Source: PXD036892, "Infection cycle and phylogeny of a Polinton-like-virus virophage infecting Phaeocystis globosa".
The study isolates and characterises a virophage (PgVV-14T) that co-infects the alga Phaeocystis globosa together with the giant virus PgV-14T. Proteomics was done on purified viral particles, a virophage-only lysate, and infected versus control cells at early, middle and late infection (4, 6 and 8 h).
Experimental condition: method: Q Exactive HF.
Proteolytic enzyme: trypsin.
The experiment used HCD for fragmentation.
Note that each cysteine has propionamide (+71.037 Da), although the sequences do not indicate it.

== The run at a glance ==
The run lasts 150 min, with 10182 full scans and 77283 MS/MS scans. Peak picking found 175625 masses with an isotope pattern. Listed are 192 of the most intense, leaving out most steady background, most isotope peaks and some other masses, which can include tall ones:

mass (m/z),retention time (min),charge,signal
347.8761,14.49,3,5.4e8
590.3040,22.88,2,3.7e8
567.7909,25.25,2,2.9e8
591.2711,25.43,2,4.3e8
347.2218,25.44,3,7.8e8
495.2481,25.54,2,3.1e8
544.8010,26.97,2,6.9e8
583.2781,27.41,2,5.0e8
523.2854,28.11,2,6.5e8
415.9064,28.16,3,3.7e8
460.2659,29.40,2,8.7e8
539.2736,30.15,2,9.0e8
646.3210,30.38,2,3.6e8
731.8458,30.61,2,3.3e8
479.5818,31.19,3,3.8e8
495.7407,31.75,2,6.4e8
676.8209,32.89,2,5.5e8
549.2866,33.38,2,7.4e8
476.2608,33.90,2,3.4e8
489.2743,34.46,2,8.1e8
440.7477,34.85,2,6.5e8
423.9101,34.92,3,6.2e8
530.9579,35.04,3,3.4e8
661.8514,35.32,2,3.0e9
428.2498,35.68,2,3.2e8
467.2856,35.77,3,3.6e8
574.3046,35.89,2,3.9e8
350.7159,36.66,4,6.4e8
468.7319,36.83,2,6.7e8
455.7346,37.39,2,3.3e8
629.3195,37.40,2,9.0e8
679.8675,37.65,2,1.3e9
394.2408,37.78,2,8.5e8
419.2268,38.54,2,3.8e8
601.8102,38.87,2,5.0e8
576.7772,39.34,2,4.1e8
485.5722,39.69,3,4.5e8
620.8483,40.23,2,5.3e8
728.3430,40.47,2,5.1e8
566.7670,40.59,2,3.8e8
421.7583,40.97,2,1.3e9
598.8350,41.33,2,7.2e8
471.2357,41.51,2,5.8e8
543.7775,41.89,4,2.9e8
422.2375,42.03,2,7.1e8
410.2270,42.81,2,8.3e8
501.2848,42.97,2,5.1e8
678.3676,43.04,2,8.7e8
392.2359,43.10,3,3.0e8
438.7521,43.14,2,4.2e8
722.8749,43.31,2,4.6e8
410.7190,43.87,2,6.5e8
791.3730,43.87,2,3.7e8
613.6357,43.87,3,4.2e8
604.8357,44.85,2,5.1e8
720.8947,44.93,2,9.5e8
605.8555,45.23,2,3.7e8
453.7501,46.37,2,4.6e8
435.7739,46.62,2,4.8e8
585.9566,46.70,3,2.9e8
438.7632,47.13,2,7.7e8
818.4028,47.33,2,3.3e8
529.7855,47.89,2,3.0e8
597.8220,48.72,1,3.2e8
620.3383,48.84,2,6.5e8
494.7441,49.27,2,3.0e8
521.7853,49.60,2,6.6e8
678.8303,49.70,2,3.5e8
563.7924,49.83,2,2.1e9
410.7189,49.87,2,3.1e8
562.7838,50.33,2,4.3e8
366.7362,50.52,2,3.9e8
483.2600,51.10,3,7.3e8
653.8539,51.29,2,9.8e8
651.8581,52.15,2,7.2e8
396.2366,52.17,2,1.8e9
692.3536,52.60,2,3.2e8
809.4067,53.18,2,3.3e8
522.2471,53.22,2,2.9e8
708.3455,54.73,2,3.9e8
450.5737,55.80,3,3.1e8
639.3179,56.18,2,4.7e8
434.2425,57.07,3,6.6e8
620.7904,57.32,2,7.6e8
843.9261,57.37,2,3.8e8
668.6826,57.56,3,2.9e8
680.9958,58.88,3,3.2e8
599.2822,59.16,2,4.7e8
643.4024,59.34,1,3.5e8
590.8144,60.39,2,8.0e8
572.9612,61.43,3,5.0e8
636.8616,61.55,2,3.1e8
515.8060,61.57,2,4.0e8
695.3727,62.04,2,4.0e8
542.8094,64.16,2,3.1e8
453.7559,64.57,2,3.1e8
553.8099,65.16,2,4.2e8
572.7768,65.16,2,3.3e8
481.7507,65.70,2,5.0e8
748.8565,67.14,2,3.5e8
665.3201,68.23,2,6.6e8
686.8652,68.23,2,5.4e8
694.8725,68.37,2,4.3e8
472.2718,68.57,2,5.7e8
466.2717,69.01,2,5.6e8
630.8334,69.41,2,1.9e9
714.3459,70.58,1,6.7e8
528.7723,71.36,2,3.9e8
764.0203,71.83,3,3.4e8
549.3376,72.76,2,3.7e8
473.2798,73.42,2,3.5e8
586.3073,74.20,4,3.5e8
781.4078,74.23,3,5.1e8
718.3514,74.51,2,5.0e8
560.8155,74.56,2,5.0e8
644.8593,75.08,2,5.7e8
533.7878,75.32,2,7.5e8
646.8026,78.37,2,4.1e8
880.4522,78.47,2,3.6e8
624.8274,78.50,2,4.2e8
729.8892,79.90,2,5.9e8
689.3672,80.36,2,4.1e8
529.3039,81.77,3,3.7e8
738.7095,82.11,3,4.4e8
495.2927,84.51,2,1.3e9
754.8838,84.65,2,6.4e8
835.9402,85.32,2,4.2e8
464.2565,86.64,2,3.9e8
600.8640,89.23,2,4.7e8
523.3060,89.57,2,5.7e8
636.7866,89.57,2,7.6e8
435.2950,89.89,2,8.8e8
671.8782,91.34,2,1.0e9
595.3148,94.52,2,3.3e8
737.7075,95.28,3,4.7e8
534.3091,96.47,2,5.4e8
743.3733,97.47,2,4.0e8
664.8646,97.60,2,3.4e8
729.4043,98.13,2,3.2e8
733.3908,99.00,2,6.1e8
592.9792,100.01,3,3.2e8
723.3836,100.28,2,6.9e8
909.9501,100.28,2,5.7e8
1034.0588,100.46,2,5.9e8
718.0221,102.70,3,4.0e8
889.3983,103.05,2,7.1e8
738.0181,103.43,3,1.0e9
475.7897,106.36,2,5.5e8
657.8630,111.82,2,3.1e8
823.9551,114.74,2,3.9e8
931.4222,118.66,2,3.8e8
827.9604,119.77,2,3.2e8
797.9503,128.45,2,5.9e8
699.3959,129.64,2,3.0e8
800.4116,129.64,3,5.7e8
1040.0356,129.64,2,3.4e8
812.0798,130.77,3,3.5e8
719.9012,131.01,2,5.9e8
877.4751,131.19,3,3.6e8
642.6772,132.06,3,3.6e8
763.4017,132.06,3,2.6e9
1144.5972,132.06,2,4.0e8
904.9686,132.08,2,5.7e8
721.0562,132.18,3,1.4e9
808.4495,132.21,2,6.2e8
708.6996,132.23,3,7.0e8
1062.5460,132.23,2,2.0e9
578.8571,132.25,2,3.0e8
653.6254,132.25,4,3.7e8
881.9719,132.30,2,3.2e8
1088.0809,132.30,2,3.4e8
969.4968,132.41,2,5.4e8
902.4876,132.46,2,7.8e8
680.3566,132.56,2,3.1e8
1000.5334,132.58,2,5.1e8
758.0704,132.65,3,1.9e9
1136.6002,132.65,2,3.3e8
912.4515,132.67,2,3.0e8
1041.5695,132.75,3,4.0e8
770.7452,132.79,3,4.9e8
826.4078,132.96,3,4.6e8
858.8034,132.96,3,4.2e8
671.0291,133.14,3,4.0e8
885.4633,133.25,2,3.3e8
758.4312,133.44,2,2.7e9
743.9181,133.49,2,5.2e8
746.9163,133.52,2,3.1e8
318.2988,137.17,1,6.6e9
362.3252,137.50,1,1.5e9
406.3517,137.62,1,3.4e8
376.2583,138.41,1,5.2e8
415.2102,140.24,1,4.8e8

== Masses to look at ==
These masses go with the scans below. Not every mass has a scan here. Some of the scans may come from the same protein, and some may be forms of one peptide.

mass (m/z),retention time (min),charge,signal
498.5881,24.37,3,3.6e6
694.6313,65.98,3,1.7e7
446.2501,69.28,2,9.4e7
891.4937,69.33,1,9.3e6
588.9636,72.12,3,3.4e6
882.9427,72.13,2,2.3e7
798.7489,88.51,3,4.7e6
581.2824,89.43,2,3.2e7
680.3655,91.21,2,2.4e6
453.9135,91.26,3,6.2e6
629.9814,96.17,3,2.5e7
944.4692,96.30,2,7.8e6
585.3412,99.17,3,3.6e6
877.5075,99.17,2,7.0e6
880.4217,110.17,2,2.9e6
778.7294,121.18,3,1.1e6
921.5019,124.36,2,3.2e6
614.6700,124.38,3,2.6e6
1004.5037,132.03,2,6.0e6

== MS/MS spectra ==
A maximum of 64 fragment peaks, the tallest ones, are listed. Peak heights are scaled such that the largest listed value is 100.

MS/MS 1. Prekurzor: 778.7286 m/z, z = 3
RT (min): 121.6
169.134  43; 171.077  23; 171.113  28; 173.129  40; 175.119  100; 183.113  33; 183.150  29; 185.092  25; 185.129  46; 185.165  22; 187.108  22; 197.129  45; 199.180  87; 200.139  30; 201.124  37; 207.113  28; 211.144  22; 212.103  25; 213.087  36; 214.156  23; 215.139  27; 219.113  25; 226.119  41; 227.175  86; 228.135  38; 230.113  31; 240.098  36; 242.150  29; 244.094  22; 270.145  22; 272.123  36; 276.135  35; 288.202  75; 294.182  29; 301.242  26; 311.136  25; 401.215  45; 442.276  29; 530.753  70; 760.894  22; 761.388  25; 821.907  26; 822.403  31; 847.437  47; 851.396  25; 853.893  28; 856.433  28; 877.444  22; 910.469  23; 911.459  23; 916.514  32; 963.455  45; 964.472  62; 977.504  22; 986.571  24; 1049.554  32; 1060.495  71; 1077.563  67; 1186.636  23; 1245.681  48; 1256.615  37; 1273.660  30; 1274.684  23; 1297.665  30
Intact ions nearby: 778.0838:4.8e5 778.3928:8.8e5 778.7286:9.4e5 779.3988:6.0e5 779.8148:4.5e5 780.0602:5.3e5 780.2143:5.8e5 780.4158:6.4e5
Peak assignments: -
Potential peptides: unidentified

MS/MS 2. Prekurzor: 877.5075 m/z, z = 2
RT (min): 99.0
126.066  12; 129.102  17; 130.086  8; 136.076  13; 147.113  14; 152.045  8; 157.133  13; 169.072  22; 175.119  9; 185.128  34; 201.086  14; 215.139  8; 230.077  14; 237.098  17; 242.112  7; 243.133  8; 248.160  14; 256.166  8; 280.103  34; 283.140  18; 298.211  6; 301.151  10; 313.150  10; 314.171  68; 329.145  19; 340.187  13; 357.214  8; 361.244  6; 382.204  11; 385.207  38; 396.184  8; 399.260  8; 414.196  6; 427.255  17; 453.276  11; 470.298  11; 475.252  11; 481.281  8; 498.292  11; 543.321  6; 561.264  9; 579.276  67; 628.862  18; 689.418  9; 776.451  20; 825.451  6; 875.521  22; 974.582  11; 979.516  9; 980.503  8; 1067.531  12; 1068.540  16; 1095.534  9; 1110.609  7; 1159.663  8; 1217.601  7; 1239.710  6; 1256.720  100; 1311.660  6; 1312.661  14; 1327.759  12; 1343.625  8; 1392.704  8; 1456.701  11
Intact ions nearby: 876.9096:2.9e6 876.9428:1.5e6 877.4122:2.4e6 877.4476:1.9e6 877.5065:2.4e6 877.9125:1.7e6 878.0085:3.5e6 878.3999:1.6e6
Peak assignments:
147.113 y1 +K
689.418 y7
776.451 y8 +S
875.521 y9 +V
974.582 y10 +V
1159.663 y12 +GQ
1256.720 y13 +P
628.862 y13^2
1327.759 y14 +A
185.128 b2 +LA
314.171 b3 +E
427.255 b4 +L
498.292 b5 +A
129.102 y1-H2O
130.086 y1-NH3
157.133 a2
399.260 a4
470.298 a5
283.140 internal-PGQ
385.207 internal-AELA
Potential peptides:
#1 LAELAPGQVVSGTVTAIK, 99%

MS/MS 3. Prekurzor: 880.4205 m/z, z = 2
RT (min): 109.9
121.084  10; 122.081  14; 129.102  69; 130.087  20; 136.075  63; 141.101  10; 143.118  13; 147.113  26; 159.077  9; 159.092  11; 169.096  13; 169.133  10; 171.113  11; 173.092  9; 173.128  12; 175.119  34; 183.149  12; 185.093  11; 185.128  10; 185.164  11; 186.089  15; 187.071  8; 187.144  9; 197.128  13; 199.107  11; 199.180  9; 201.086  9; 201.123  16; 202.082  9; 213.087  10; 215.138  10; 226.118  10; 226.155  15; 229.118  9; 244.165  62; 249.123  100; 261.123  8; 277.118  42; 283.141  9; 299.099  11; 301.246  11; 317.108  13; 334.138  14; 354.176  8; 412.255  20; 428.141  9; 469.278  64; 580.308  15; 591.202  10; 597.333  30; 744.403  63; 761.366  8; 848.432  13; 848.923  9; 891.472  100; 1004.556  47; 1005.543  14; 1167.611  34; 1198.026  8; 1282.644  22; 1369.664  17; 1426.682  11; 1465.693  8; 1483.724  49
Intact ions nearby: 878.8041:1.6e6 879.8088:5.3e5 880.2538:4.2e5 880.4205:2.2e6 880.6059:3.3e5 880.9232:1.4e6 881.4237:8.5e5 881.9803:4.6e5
Peak assignments:
147.113 y1 +K
244.165 y2 +P
412.255 y4 +PA
469.278 y5 +G
597.333 y6 +Q
744.403 y7 +F
891.472 y8 +F
1004.556 y9 +L
1167.611 y10 +Y
1282.644 y11 +D
1369.664 y12 +S
1426.682 y13 +G
1483.724 y14 +G
277.118 b2 +FE
334.138 b3 +G
129.102 y1-H2O
130.087 y1-NH3
226.155 y2-H2O
580.308 y6-NH3
1465.693 y14-H2O
249.123 a2
141.101 internal-PA-CO
159.077 internal-EG-CO
169.096 internal-PA
187.071 internal-EG
202.082 internal-GGS
226.118 internal-GPA
283.141 internal-QGP
317.108 internal-GGSD
354.176 internal-QGPA
136.075 immonium Y
Potential peptides:
#1 FEGGSDYLFFQGPAPK, 99%

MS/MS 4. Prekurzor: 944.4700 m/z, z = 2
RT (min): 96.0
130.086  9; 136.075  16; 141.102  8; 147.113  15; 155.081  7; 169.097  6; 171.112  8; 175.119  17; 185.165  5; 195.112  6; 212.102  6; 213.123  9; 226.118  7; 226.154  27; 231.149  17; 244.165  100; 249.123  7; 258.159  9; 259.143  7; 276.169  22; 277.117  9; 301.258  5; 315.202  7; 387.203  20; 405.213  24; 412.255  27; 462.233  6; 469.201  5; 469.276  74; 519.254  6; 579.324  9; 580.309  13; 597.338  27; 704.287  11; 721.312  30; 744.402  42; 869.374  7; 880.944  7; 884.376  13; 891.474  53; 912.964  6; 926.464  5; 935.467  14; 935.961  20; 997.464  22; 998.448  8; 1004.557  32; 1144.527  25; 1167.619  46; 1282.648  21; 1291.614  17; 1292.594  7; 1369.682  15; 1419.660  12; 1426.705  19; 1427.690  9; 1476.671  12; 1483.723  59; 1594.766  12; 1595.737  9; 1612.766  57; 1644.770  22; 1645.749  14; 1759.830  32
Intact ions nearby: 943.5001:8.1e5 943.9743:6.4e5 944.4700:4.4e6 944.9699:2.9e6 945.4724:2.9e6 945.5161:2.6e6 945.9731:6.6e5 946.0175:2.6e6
Against scan 3, the neutral mass is about 128.10 Da heavier. The peaks in common include scan 3's y7, y8, y9, y10, y11, y12, y13 and y14. Shifted by that mass: scan 3's b2 to 405.213 (b3 here), b3 to 462.233 (b4 here).
Peak assignments:
147.113 y1 +K
244.165 y2 +P
315.202 y3 +A
412.255 y4 +P
469.276 y5 +G
597.338 y6 +Q
744.402 y7 +F
891.474 y8 +F
1004.557 y9 +L
1167.619 y10 +Y
1282.648 y11 +D
1369.682 y12 +S
1426.705 y13 +G
1483.723 y14 +G
1612.766 y15 +E
1759.830 y16 +F
276.169 b2 +KF
405.213 b3 +E
462.233 b4 +G
519.254 b5 +G
721.312 b7 +SD
884.376 b8 +Y
997.464 b9 +L
1144.527 b10 +F
1291.614 b11 +F
1419.660 b12 +Q
1476.671 b13 +G
1644.770 b15 +PA
130.086 y1-NH3
226.154 y2-H2O
580.309 y6-NH3
1594.766 y15-H2O
1595.737 y15-NH3
258.159 b2-H2O
259.143 b2-NH3
387.203 b3-H2O
704.287 b7-NH3
935.467 prec-H2O^2
935.961 prec-NH3^2
141.102 internal-PA-CO
155.081 internal-GP
169.097 internal-PA
226.118 internal-GPA
249.123 internal-FE-CO
277.117 internal-FE
136.075 immonium Y
Potential peptides:
#1 KFEGGSDYLFFQGPAPK, 99%

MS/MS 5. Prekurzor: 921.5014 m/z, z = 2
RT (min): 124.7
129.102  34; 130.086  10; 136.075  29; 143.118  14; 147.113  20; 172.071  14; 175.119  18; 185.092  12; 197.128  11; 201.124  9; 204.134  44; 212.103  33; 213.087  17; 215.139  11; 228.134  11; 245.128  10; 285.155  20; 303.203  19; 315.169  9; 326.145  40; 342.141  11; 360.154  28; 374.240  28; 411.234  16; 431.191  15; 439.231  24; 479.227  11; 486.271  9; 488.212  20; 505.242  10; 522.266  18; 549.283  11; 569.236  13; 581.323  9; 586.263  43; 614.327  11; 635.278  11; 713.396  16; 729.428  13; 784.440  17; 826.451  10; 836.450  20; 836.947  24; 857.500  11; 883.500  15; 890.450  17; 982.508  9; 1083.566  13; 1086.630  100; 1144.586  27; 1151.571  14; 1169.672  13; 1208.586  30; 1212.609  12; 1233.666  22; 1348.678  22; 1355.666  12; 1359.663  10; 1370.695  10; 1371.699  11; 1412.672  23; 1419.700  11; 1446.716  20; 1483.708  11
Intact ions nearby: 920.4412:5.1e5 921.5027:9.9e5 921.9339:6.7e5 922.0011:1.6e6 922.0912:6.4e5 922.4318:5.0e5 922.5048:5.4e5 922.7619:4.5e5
Peak assignments:
147.113 y1 +K
204.134 y2 +G
303.203 y3 +V
374.240 y4 +A
729.428 y7 +QQV
1086.630 y10 +PFI
1233.666 y11 +M[Oxidation]
836.450 y15^2
129.102 y1-H2O
130.086 y1-NH3
1169.672 y11-CH4SO
479.227 b5-NH3
143.118 a2
228.134 internal-AVG
326.145 internal-PNN
439.231 internal-IPNN
486.271 internal-PFIQ
586.263 internal-PNNLM[Oxidation]
614.327 internal-PFIQQ
713.396 internal-PFIQQV
836.947 y15^2 13C
Potential peptides:
#1 GIPNNLM[Oxidation]PFIQQVAVGK, 99%

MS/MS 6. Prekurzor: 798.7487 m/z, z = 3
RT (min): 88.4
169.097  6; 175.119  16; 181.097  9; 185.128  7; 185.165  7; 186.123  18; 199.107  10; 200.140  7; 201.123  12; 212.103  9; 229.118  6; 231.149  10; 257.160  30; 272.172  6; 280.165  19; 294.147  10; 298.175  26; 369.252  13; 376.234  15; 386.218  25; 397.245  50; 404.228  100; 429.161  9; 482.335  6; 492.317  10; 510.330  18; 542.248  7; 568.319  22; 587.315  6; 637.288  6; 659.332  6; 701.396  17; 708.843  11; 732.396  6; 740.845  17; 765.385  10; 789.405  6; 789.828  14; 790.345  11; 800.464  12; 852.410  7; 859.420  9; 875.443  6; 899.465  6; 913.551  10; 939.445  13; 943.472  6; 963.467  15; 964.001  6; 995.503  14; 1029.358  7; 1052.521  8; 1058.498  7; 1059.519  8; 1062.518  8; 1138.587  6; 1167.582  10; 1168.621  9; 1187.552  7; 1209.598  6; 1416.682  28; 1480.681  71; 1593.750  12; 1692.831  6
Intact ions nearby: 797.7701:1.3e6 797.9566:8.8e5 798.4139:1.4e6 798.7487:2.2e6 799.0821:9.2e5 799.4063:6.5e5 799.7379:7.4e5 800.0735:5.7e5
Peak assignments:
294.147 y2 +M[Oxidation]K
212.103 y3^2 +E
637.288 y5 +VD
765.385 y6 +K
852.410 y7 +S
939.445 y8 +S
1052.521 y9 +L
1480.681 y13
740.845 y13^2
1593.750 y14 +L
1692.831 y15 +V
995.503 y18^2 +PTV
257.160 b3 +AGK
404.228 b4 +F
701.396 b7 +PTV
800.464 b8 +V
913.551 b9 +L
875.443 y8-CH4SO
1416.682 y13-CH4SO
708.843 y13-CH4SO^2
386.218 b4-H2O
376.234 a4
181.097 internal-PT-H2O
186.123 internal-GK
199.107 internal-PT
201.123 internal-TV
229.118 internal-DL
280.165 internal-PTV-H2O
298.175 internal-PTV
397.245 internal-PTVV
429.161 internal-PSED
510.330 internal-PTVVL
542.248 internal-PSEDL
Potential peptides:
#1 AGKFPTVVLPSEDLSSKVDEM[Oxidation]K at M+1, 99%

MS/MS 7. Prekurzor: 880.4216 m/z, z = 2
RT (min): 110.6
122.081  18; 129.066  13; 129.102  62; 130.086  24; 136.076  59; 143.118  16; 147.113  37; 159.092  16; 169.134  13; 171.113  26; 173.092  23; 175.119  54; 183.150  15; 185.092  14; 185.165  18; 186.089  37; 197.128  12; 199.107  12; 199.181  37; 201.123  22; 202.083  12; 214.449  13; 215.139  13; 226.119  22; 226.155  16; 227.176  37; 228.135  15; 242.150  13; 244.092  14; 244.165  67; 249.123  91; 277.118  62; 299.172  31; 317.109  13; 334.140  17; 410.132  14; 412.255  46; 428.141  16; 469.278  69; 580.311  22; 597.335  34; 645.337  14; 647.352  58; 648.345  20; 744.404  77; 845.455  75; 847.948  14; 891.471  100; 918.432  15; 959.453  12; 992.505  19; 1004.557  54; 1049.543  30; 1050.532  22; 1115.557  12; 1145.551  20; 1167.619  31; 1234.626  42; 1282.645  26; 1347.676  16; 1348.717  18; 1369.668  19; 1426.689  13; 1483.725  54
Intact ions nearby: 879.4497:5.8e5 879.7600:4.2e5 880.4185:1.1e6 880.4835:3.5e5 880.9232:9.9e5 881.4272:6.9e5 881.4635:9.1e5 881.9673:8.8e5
Same precursor as scan 3. Recurring here: that scan's y7, y8, y9, y10, y11, y12, y13 and y14.
Peak assignments:
147.113 y1 +K
244.165 y2 +P
412.255 y4 +PA
469.278 y5 +G
597.335 y6 +Q
744.404 y7 +F
891.471 y8 +F
1004.557 y9 +L
1167.619 y10 +Y
1282.645 y11 +D
1369.668 y12 +S
1426.689 y13 +G
1483.725 y14 +G
277.118 b2 +FE
334.140 b3 +G
129.102 y1-H2O
130.086 y1-NH3
226.155 y2-H2O
580.311 y6-NH3
249.123 a2
186.089 internal-QG
202.083 internal-GGS
226.119 internal-GPA
244.092 internal-EGG
317.109 internal-GGSD
136.076 immonium Y
Potential peptides:
#1 FEGGSDYLFFQGPAPK, 99%

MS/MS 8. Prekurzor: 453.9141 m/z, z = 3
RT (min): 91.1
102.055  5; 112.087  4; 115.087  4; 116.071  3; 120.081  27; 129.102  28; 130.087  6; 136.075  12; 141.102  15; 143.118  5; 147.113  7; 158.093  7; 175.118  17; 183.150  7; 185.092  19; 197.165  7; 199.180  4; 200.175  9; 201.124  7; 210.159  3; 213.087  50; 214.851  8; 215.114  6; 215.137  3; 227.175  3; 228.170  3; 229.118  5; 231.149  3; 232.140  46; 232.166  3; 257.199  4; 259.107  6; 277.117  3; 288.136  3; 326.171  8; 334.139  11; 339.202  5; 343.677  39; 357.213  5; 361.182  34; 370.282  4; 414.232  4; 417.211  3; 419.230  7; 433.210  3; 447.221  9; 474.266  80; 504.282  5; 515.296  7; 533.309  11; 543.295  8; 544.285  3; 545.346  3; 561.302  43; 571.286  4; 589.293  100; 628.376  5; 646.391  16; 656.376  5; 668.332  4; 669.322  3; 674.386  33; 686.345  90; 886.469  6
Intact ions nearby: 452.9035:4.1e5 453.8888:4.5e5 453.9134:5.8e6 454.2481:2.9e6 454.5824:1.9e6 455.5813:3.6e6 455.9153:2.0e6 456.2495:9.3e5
Peak assignments:
175.118 y1 +R
232.140 y2 +G
361.182 y3 +E
474.266 y4 +L
589.293 y5 +D
686.345 y6 +P
343.677 y6^2
228.170 b2 +KV
357.213 b3 +E
504.282 b4 +F
561.302 b5 +G
674.386 b6 +L
886.469 b8 +PD
158.093 y1-NH3
215.114 y2-NH3
571.286 y5-H2O
668.332 y6-H2O
669.322 y6-NH3
210.159 b2-H2O
339.202 b3-H2O
543.295 b5-H2O
656.376 b6-H2O
200.175 a2
533.309 a5
646.391 a6
185.092 internal-PD-CO
201.124 internal-VE-CO
213.087 internal-PD
229.118 internal-VE
259.107 internal-EF-H2O
277.117 internal-EF
326.171 internal-LPD
334.139 internal-EFG
433.210 internal-VEFG
447.221 internal-EFGL
102.055 immonium E
112.087 immonium R-NH3
120.081 immonium F
Potential peptides:
#1 KVEFGLPDLEGR, 99%

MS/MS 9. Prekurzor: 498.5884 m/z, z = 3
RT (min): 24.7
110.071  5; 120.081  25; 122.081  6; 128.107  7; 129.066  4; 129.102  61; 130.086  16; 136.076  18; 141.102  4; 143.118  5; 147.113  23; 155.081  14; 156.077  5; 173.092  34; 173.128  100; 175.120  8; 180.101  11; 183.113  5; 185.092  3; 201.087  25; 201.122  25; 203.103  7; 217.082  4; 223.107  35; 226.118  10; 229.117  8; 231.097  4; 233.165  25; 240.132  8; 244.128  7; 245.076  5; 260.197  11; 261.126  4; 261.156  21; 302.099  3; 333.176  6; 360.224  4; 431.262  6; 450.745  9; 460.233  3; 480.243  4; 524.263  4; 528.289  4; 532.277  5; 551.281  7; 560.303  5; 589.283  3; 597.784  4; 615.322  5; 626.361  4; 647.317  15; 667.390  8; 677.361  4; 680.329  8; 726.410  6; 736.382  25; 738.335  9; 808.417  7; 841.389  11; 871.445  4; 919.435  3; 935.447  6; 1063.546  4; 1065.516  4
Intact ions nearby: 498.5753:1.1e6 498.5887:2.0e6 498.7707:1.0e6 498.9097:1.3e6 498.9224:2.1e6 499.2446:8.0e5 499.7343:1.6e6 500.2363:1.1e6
Peak assignments:
147.113 y1 +K
261.156 y2 +N
360.224 y3 +V
431.262 y4 +A
560.303 y5 +E
935.447 y8 +DM[Oxidation]I
1063.546 y9 +K
532.277 y9^2
647.317 y11^2 +TE
201.122 b2 +TV
129.102 y1-H2O
130.086 y1-NH3
244.128 y2-NH3
615.322 y11-CH4SO^2
183.113 b2-H2O
173.128 a2
Potential peptides:
#1 TVTEKDM[Oxidation]IEAVNK, 99%

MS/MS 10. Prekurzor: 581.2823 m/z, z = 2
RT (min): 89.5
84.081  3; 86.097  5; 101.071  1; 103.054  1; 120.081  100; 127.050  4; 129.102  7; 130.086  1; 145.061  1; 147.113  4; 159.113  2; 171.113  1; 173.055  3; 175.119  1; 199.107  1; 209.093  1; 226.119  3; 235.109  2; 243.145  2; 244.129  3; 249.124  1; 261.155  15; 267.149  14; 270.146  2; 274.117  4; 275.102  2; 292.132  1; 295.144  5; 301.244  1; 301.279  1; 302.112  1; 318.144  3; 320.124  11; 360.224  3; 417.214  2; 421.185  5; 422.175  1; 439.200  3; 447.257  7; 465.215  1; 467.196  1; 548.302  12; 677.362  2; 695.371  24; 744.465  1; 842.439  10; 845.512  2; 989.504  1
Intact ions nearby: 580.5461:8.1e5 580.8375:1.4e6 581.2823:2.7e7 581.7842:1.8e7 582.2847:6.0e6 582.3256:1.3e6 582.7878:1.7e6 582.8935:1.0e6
Peak assignments: -
Potential peptides: unidentified

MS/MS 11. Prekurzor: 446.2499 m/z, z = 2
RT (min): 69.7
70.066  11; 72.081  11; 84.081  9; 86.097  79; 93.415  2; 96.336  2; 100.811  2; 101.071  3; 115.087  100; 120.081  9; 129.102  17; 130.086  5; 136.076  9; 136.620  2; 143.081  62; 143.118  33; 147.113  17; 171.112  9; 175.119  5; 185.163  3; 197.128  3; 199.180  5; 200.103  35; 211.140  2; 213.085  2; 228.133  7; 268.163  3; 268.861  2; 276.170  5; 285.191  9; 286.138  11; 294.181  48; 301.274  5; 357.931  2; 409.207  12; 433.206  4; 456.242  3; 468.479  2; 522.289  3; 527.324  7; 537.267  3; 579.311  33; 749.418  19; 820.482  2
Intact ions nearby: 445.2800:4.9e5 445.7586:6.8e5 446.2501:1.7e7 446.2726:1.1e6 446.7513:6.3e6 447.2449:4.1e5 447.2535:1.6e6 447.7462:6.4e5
Peak assignments:
147.113 y1 +K
294.181 y2 +F
409.207 y3 +D
522.289 y4 +L
579.311 y5 +G
749.418 y7 +GL
143.081 b2 +AA
200.103 b3 +G
129.102 y1-H2O
130.086 y1-NH3
276.170 y2-H2O
115.087 a2
143.118 internal-GL-CO
171.112 internal-GL
228.133 internal-GLG
286.138 internal-GLD
433.206 internal-GLDF
84.081 immonium K-NH3
86.097 immonium L/I
120.081 immonium F
Potential peptides:
#1 AAGLGLDFK, 99%

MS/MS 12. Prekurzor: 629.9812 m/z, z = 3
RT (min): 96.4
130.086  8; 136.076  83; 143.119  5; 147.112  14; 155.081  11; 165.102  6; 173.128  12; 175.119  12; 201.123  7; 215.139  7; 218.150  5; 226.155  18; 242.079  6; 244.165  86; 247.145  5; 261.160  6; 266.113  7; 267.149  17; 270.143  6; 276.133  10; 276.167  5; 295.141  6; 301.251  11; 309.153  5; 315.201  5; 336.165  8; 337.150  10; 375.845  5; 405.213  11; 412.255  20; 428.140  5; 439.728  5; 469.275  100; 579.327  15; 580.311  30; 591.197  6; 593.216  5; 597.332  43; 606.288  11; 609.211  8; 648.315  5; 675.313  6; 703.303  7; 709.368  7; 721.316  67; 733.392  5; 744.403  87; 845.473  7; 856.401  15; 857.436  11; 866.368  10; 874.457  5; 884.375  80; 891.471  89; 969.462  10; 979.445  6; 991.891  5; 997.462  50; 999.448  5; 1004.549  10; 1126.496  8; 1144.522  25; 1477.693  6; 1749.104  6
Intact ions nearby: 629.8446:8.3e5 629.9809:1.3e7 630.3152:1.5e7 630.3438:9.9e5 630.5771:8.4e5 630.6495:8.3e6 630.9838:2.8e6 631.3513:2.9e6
Same neutral mass as scan 4, in a different charge state and at about the same time. Recurring here: that scan's y2, y3, y4, y5, y6, y7, y8 and y9.
Peak assignments:
147.112 y1 +K
244.165 y2 +P
315.201 y3 +A
412.255 y4 +P
469.275 y5 +G
597.332 y6 +Q
744.403 y7 +F
891.471 y8 +F
1004.549 y9 +L
276.167 b2 +KF
405.213 b3 +E
606.288 b6 +GGS
721.316 b7 +D
884.375 b8 +Y
997.462 b9 +L
1144.522 b10 +F
130.086 y1-NH3
226.155 y2-H2O
580.311 y6-NH3
703.303 b7-H2O
866.368 b8-H2O
979.445 b9-H2O
969.462 a9
155.081 internal-GP
261.160 internal-LF
267.149 internal-FF-CO
276.133 internal-FQ
295.141 internal-FF
136.076 immonium Y
Potential peptides:
#1 KFEGGSDYLFFQGPAPK, 99%

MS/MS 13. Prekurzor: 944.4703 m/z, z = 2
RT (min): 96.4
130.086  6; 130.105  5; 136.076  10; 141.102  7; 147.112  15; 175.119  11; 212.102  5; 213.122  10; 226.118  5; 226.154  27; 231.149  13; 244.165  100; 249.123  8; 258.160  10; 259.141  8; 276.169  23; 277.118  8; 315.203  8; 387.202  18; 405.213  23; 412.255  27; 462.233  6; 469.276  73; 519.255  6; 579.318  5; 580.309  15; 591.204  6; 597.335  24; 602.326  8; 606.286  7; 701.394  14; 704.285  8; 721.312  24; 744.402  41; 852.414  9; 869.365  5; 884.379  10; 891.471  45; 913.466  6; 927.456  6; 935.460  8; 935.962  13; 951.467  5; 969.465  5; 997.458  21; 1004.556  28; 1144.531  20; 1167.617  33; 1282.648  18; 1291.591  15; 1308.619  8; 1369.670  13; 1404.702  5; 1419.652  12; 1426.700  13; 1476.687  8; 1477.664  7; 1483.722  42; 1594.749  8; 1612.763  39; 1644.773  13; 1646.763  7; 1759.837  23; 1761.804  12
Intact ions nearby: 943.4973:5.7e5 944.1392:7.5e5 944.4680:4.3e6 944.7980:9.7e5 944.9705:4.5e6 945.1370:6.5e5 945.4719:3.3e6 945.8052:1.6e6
Same precursor as scan 4 and at about the same time. Recurring here: scan 4's y9, y10, y11, y12, y13, y14, y15 and y16.
Peak assignments:
147.112 y1 +K
244.165 y2 +P
315.203 y3 +A
412.255 y4 +P
469.276 y5 +G
597.335 y6 +Q
744.402 y7 +F
891.471 y8 +F
1004.556 y9 +L
1167.617 y10 +Y
1282.648 y11 +D
1369.670 y12 +S
1426.700 y13 +G
1483.722 y14 +G
1612.763 y15 +E
1759.837 y16 +F
276.169 b2 +KF
405.213 b3 +E
462.233 b4 +G
519.255 b5 +G
606.286 b6 +S
721.312 b7 +D
884.379 b8 +Y
997.458 b9 +L
1144.531 b10 +F
1291.591 b11 +F
1419.652 b12 +Q
1476.687 b13 +G
1644.773 b15 +PA
130.086 y1-NH3
226.154 y2-H2O
580.309 y6-NH3
1594.749 y15-H2O
258.160 b2-H2O
259.141 b2-NH3
387.202 b3-H2O
704.285 b7-NH3
969.465 a9
935.460 prec-H2O^2
226.118 internal-GPA
249.123 internal-FE-CO
277.118 internal-FE
136.076 immonium Y
935.962 prec-H2O^2 13C
Potential peptides:
#1 KFEGGSDYLFFQGPAPK, 99%

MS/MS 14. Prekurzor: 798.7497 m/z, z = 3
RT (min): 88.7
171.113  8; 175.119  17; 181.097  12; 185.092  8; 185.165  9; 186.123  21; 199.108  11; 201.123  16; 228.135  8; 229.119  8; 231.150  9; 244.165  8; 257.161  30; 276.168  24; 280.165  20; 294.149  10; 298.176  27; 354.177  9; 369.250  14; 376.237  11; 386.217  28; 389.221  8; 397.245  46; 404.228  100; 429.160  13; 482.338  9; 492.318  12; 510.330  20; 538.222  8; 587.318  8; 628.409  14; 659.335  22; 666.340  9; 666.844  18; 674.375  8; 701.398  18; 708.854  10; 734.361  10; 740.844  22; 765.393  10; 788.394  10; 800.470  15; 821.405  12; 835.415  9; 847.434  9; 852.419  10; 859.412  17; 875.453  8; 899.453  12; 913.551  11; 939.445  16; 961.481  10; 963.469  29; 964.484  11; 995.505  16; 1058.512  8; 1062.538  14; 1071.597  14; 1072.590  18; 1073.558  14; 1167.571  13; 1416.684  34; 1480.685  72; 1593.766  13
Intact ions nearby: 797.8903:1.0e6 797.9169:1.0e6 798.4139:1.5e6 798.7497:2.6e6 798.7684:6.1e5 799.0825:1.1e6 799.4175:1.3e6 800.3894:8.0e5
Peak assignments:
294.149 y2 +M[Oxidation]K
538.222 y4 +DE
852.419 y7 +SKV
939.445 y8 +S
1480.685 y13
740.844 y13^2
1593.766 y14 +L
995.505 y18^2
257.161 b3 +AGK
404.228 b4 +F
701.398 b7 +PTV
800.470 b8 +V
913.551 b9 +L
875.453 y8-CH4SO
1416.684 y13-CH4SO
386.217 b4-H2O
376.237 a4
280.165 internal-PTV-H2O
298.176 internal-PTV
397.245 internal-PTVV
429.160 internal-PSED
510.330 internal-PTVVL
Potential peptides:
#1 AGKFPTVVLPSEDLSSKVDEM[Oxidation]K at M+1, 99%

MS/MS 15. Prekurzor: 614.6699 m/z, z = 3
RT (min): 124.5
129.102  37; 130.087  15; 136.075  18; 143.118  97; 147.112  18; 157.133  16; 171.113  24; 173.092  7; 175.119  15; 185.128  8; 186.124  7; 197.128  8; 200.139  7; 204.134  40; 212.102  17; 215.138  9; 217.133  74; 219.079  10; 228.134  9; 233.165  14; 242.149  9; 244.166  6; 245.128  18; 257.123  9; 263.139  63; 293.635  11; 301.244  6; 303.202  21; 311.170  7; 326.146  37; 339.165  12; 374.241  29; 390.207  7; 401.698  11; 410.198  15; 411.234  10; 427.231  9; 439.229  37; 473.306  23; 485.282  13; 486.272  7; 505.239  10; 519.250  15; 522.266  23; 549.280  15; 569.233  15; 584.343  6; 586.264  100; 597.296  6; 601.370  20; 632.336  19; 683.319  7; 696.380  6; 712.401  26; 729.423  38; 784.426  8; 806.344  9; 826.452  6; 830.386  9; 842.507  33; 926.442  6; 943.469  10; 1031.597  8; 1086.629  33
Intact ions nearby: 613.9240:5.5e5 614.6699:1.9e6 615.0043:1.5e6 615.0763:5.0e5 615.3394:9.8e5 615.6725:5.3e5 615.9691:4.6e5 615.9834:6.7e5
Same neutral mass as scan 5, at another charge and at about the same time. Shared peaks include scan 5's y1, y2, y3, y4, y7 and y10.
Peak assignments:
147.112 y1 +K
204.134 y2 +G
303.202 y3 +V
374.241 y4 +A
473.306 y5 +V
601.370 y6 +Q
729.423 y7 +Q
842.507 y8 +I
1086.629 y10 +PF
171.113 b2 +GI
129.102 y1-H2O
130.087 y1-NH3
186.124 y2-H2O
584.343 y6-NH3
712.401 y7-NH3
143.118 a2
228.134 internal-AVG
326.146 internal-PNN
427.231 internal-QQVA
439.229 internal-IPNN
486.272 internal-PFIQ
586.264 internal-PNNLM[Oxidation]
683.319 internal-PNNLM[Oxidation]P
Potential peptides:
#1 GIPNNLM[Oxidation]PFIQQVAVGK, 99%

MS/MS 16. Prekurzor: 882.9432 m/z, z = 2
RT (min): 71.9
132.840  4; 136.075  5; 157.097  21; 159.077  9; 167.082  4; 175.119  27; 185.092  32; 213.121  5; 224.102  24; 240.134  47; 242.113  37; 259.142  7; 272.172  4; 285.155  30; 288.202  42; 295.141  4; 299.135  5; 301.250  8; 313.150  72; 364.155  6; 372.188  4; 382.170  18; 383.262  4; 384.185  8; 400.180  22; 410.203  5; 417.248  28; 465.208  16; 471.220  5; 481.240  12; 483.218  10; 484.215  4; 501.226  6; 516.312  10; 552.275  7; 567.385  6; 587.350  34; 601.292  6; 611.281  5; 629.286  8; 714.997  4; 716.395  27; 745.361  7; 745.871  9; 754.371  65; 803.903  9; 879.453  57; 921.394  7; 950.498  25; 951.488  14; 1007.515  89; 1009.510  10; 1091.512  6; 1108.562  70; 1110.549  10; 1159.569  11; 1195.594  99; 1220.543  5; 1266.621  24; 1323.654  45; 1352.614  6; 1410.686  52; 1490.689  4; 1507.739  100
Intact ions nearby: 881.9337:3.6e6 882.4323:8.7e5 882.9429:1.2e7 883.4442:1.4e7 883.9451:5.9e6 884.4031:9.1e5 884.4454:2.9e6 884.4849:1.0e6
Peak assignments:
175.119 y1 +R
288.202 y2 +L
417.248 y3 +E
516.312 y4 +V
587.350 y5 +A
716.395 y6 +E
879.453 y7 +Y
950.498 y8 +A
1007.515 y9 +G
1108.562 y10 +T
1195.594 y11 +S
1266.621 y12 +A
1323.654 y13 +G
1410.686 y14 +S
1507.739 y15 +P
754.371 y15^2
803.903 y16^2 +V
159.077 b2 +AS
745.361 y15-H2O^2
240.134 b3-H2O
481.240 b6-H2O
552.275 b7-H2O
157.097 internal-PS-CO
167.082 internal-PS-H2O
185.092 internal-PS
224.102 internal-PSG-H2O
242.113 internal-PSG
313.150 internal-PSGA
400.180 internal-PSGAS
136.075 immonium Y
Potential peptides:
#1 ASVPSGASTGAYEAVELR, 99%

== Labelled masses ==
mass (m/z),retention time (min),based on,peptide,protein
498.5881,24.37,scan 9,TVTEKDM[Oxidation]IEAVNK,AAA+ ATPase domain-containing protein (A0A7S0EFG5)
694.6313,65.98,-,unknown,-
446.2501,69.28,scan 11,AAGLGLDFK,Ribosomal protein (A0A7S0F5E8)
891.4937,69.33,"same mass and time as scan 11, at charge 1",AAGLGLDFK,Ribosomal protein (A0A7S0F5E8)
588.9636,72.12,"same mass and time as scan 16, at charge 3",ASVPSGASTGAYEAVELR,phosphopyruvate hydratase (A0A7S0F5S4)
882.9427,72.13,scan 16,ASVPSGASTGAYEAVELR,phosphopyruvate hydratase (A0A7S0F5S4)
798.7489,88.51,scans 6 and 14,AGKFPTVVLPSEDLSSKVDEM[Oxidation]K at M+1,Ribosomal protein (A0A7S0F5E8)
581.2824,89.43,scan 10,unknown,-
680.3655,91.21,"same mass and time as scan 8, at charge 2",KVEFGLPDLEGR,AAA+ ATPase domain-containing protein (A0A7S0EFG5)
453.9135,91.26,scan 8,KVEFGLPDLEGR,AAA+ ATPase domain-containing protein (A0A7S0EFG5)
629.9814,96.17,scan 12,KFEGGSDYLFFQGPAPK,Uncharacterized protein (A0A7S0HD95)
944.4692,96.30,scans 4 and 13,KFEGGSDYLFFQGPAPK,Uncharacterized protein (A0A7S0HD95)
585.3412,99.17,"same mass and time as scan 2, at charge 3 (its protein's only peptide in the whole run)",LAELAPGQVVSGTVTAIK,S1 motif domain-containing protein (A0A7S0DUL3) (rests on one peptide)
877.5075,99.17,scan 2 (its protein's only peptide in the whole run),LAELAPGQVVSGTVTAIK,S1 motif domain-containing protein (A0A7S0DUL3) (rests on one peptide)
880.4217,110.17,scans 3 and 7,FEGGSDYLFFQGPAPK,Uncharacterized protein (A0A7S0HD95)
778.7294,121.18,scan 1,unknown,-
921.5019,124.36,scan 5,GIPNNLM[Oxidation]PFIQQVAVGK,UDP-glucose 4-epimerase (A0A7S0I0G1)
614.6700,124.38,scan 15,GIPNNLM[Oxidation]PFIQQVAVGK,UDP-glucose 4-epimerase (A0A7S0I0G1)
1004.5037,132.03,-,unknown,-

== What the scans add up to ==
- Scans 3, 4, 7, 12 and 13: 2 peptides of Uncharacterized protein (PANT1444_LOCUS3807, A0A7S0HD95, Phaeocystis antarctica). These scans cover residues 82-98 of its 354 residues.
- Scans 6, 11 and 14: 2 peptides of Ribosomal protein (PANT1444_LOCUS17041, A0A7S0F5E8, Phaeocystis antarctica). These scans cover residues 89-97 and 143-164 of its 229 residues.
- Scans 8 and 9: 2 peptides of AAA+ ATPase domain-containing protein (PANT1444_LOCUS8066, A0A7S0EFG5, Phaeocystis antarctica). These scans cover residues 123-134 and 186-198 of its 216 residues.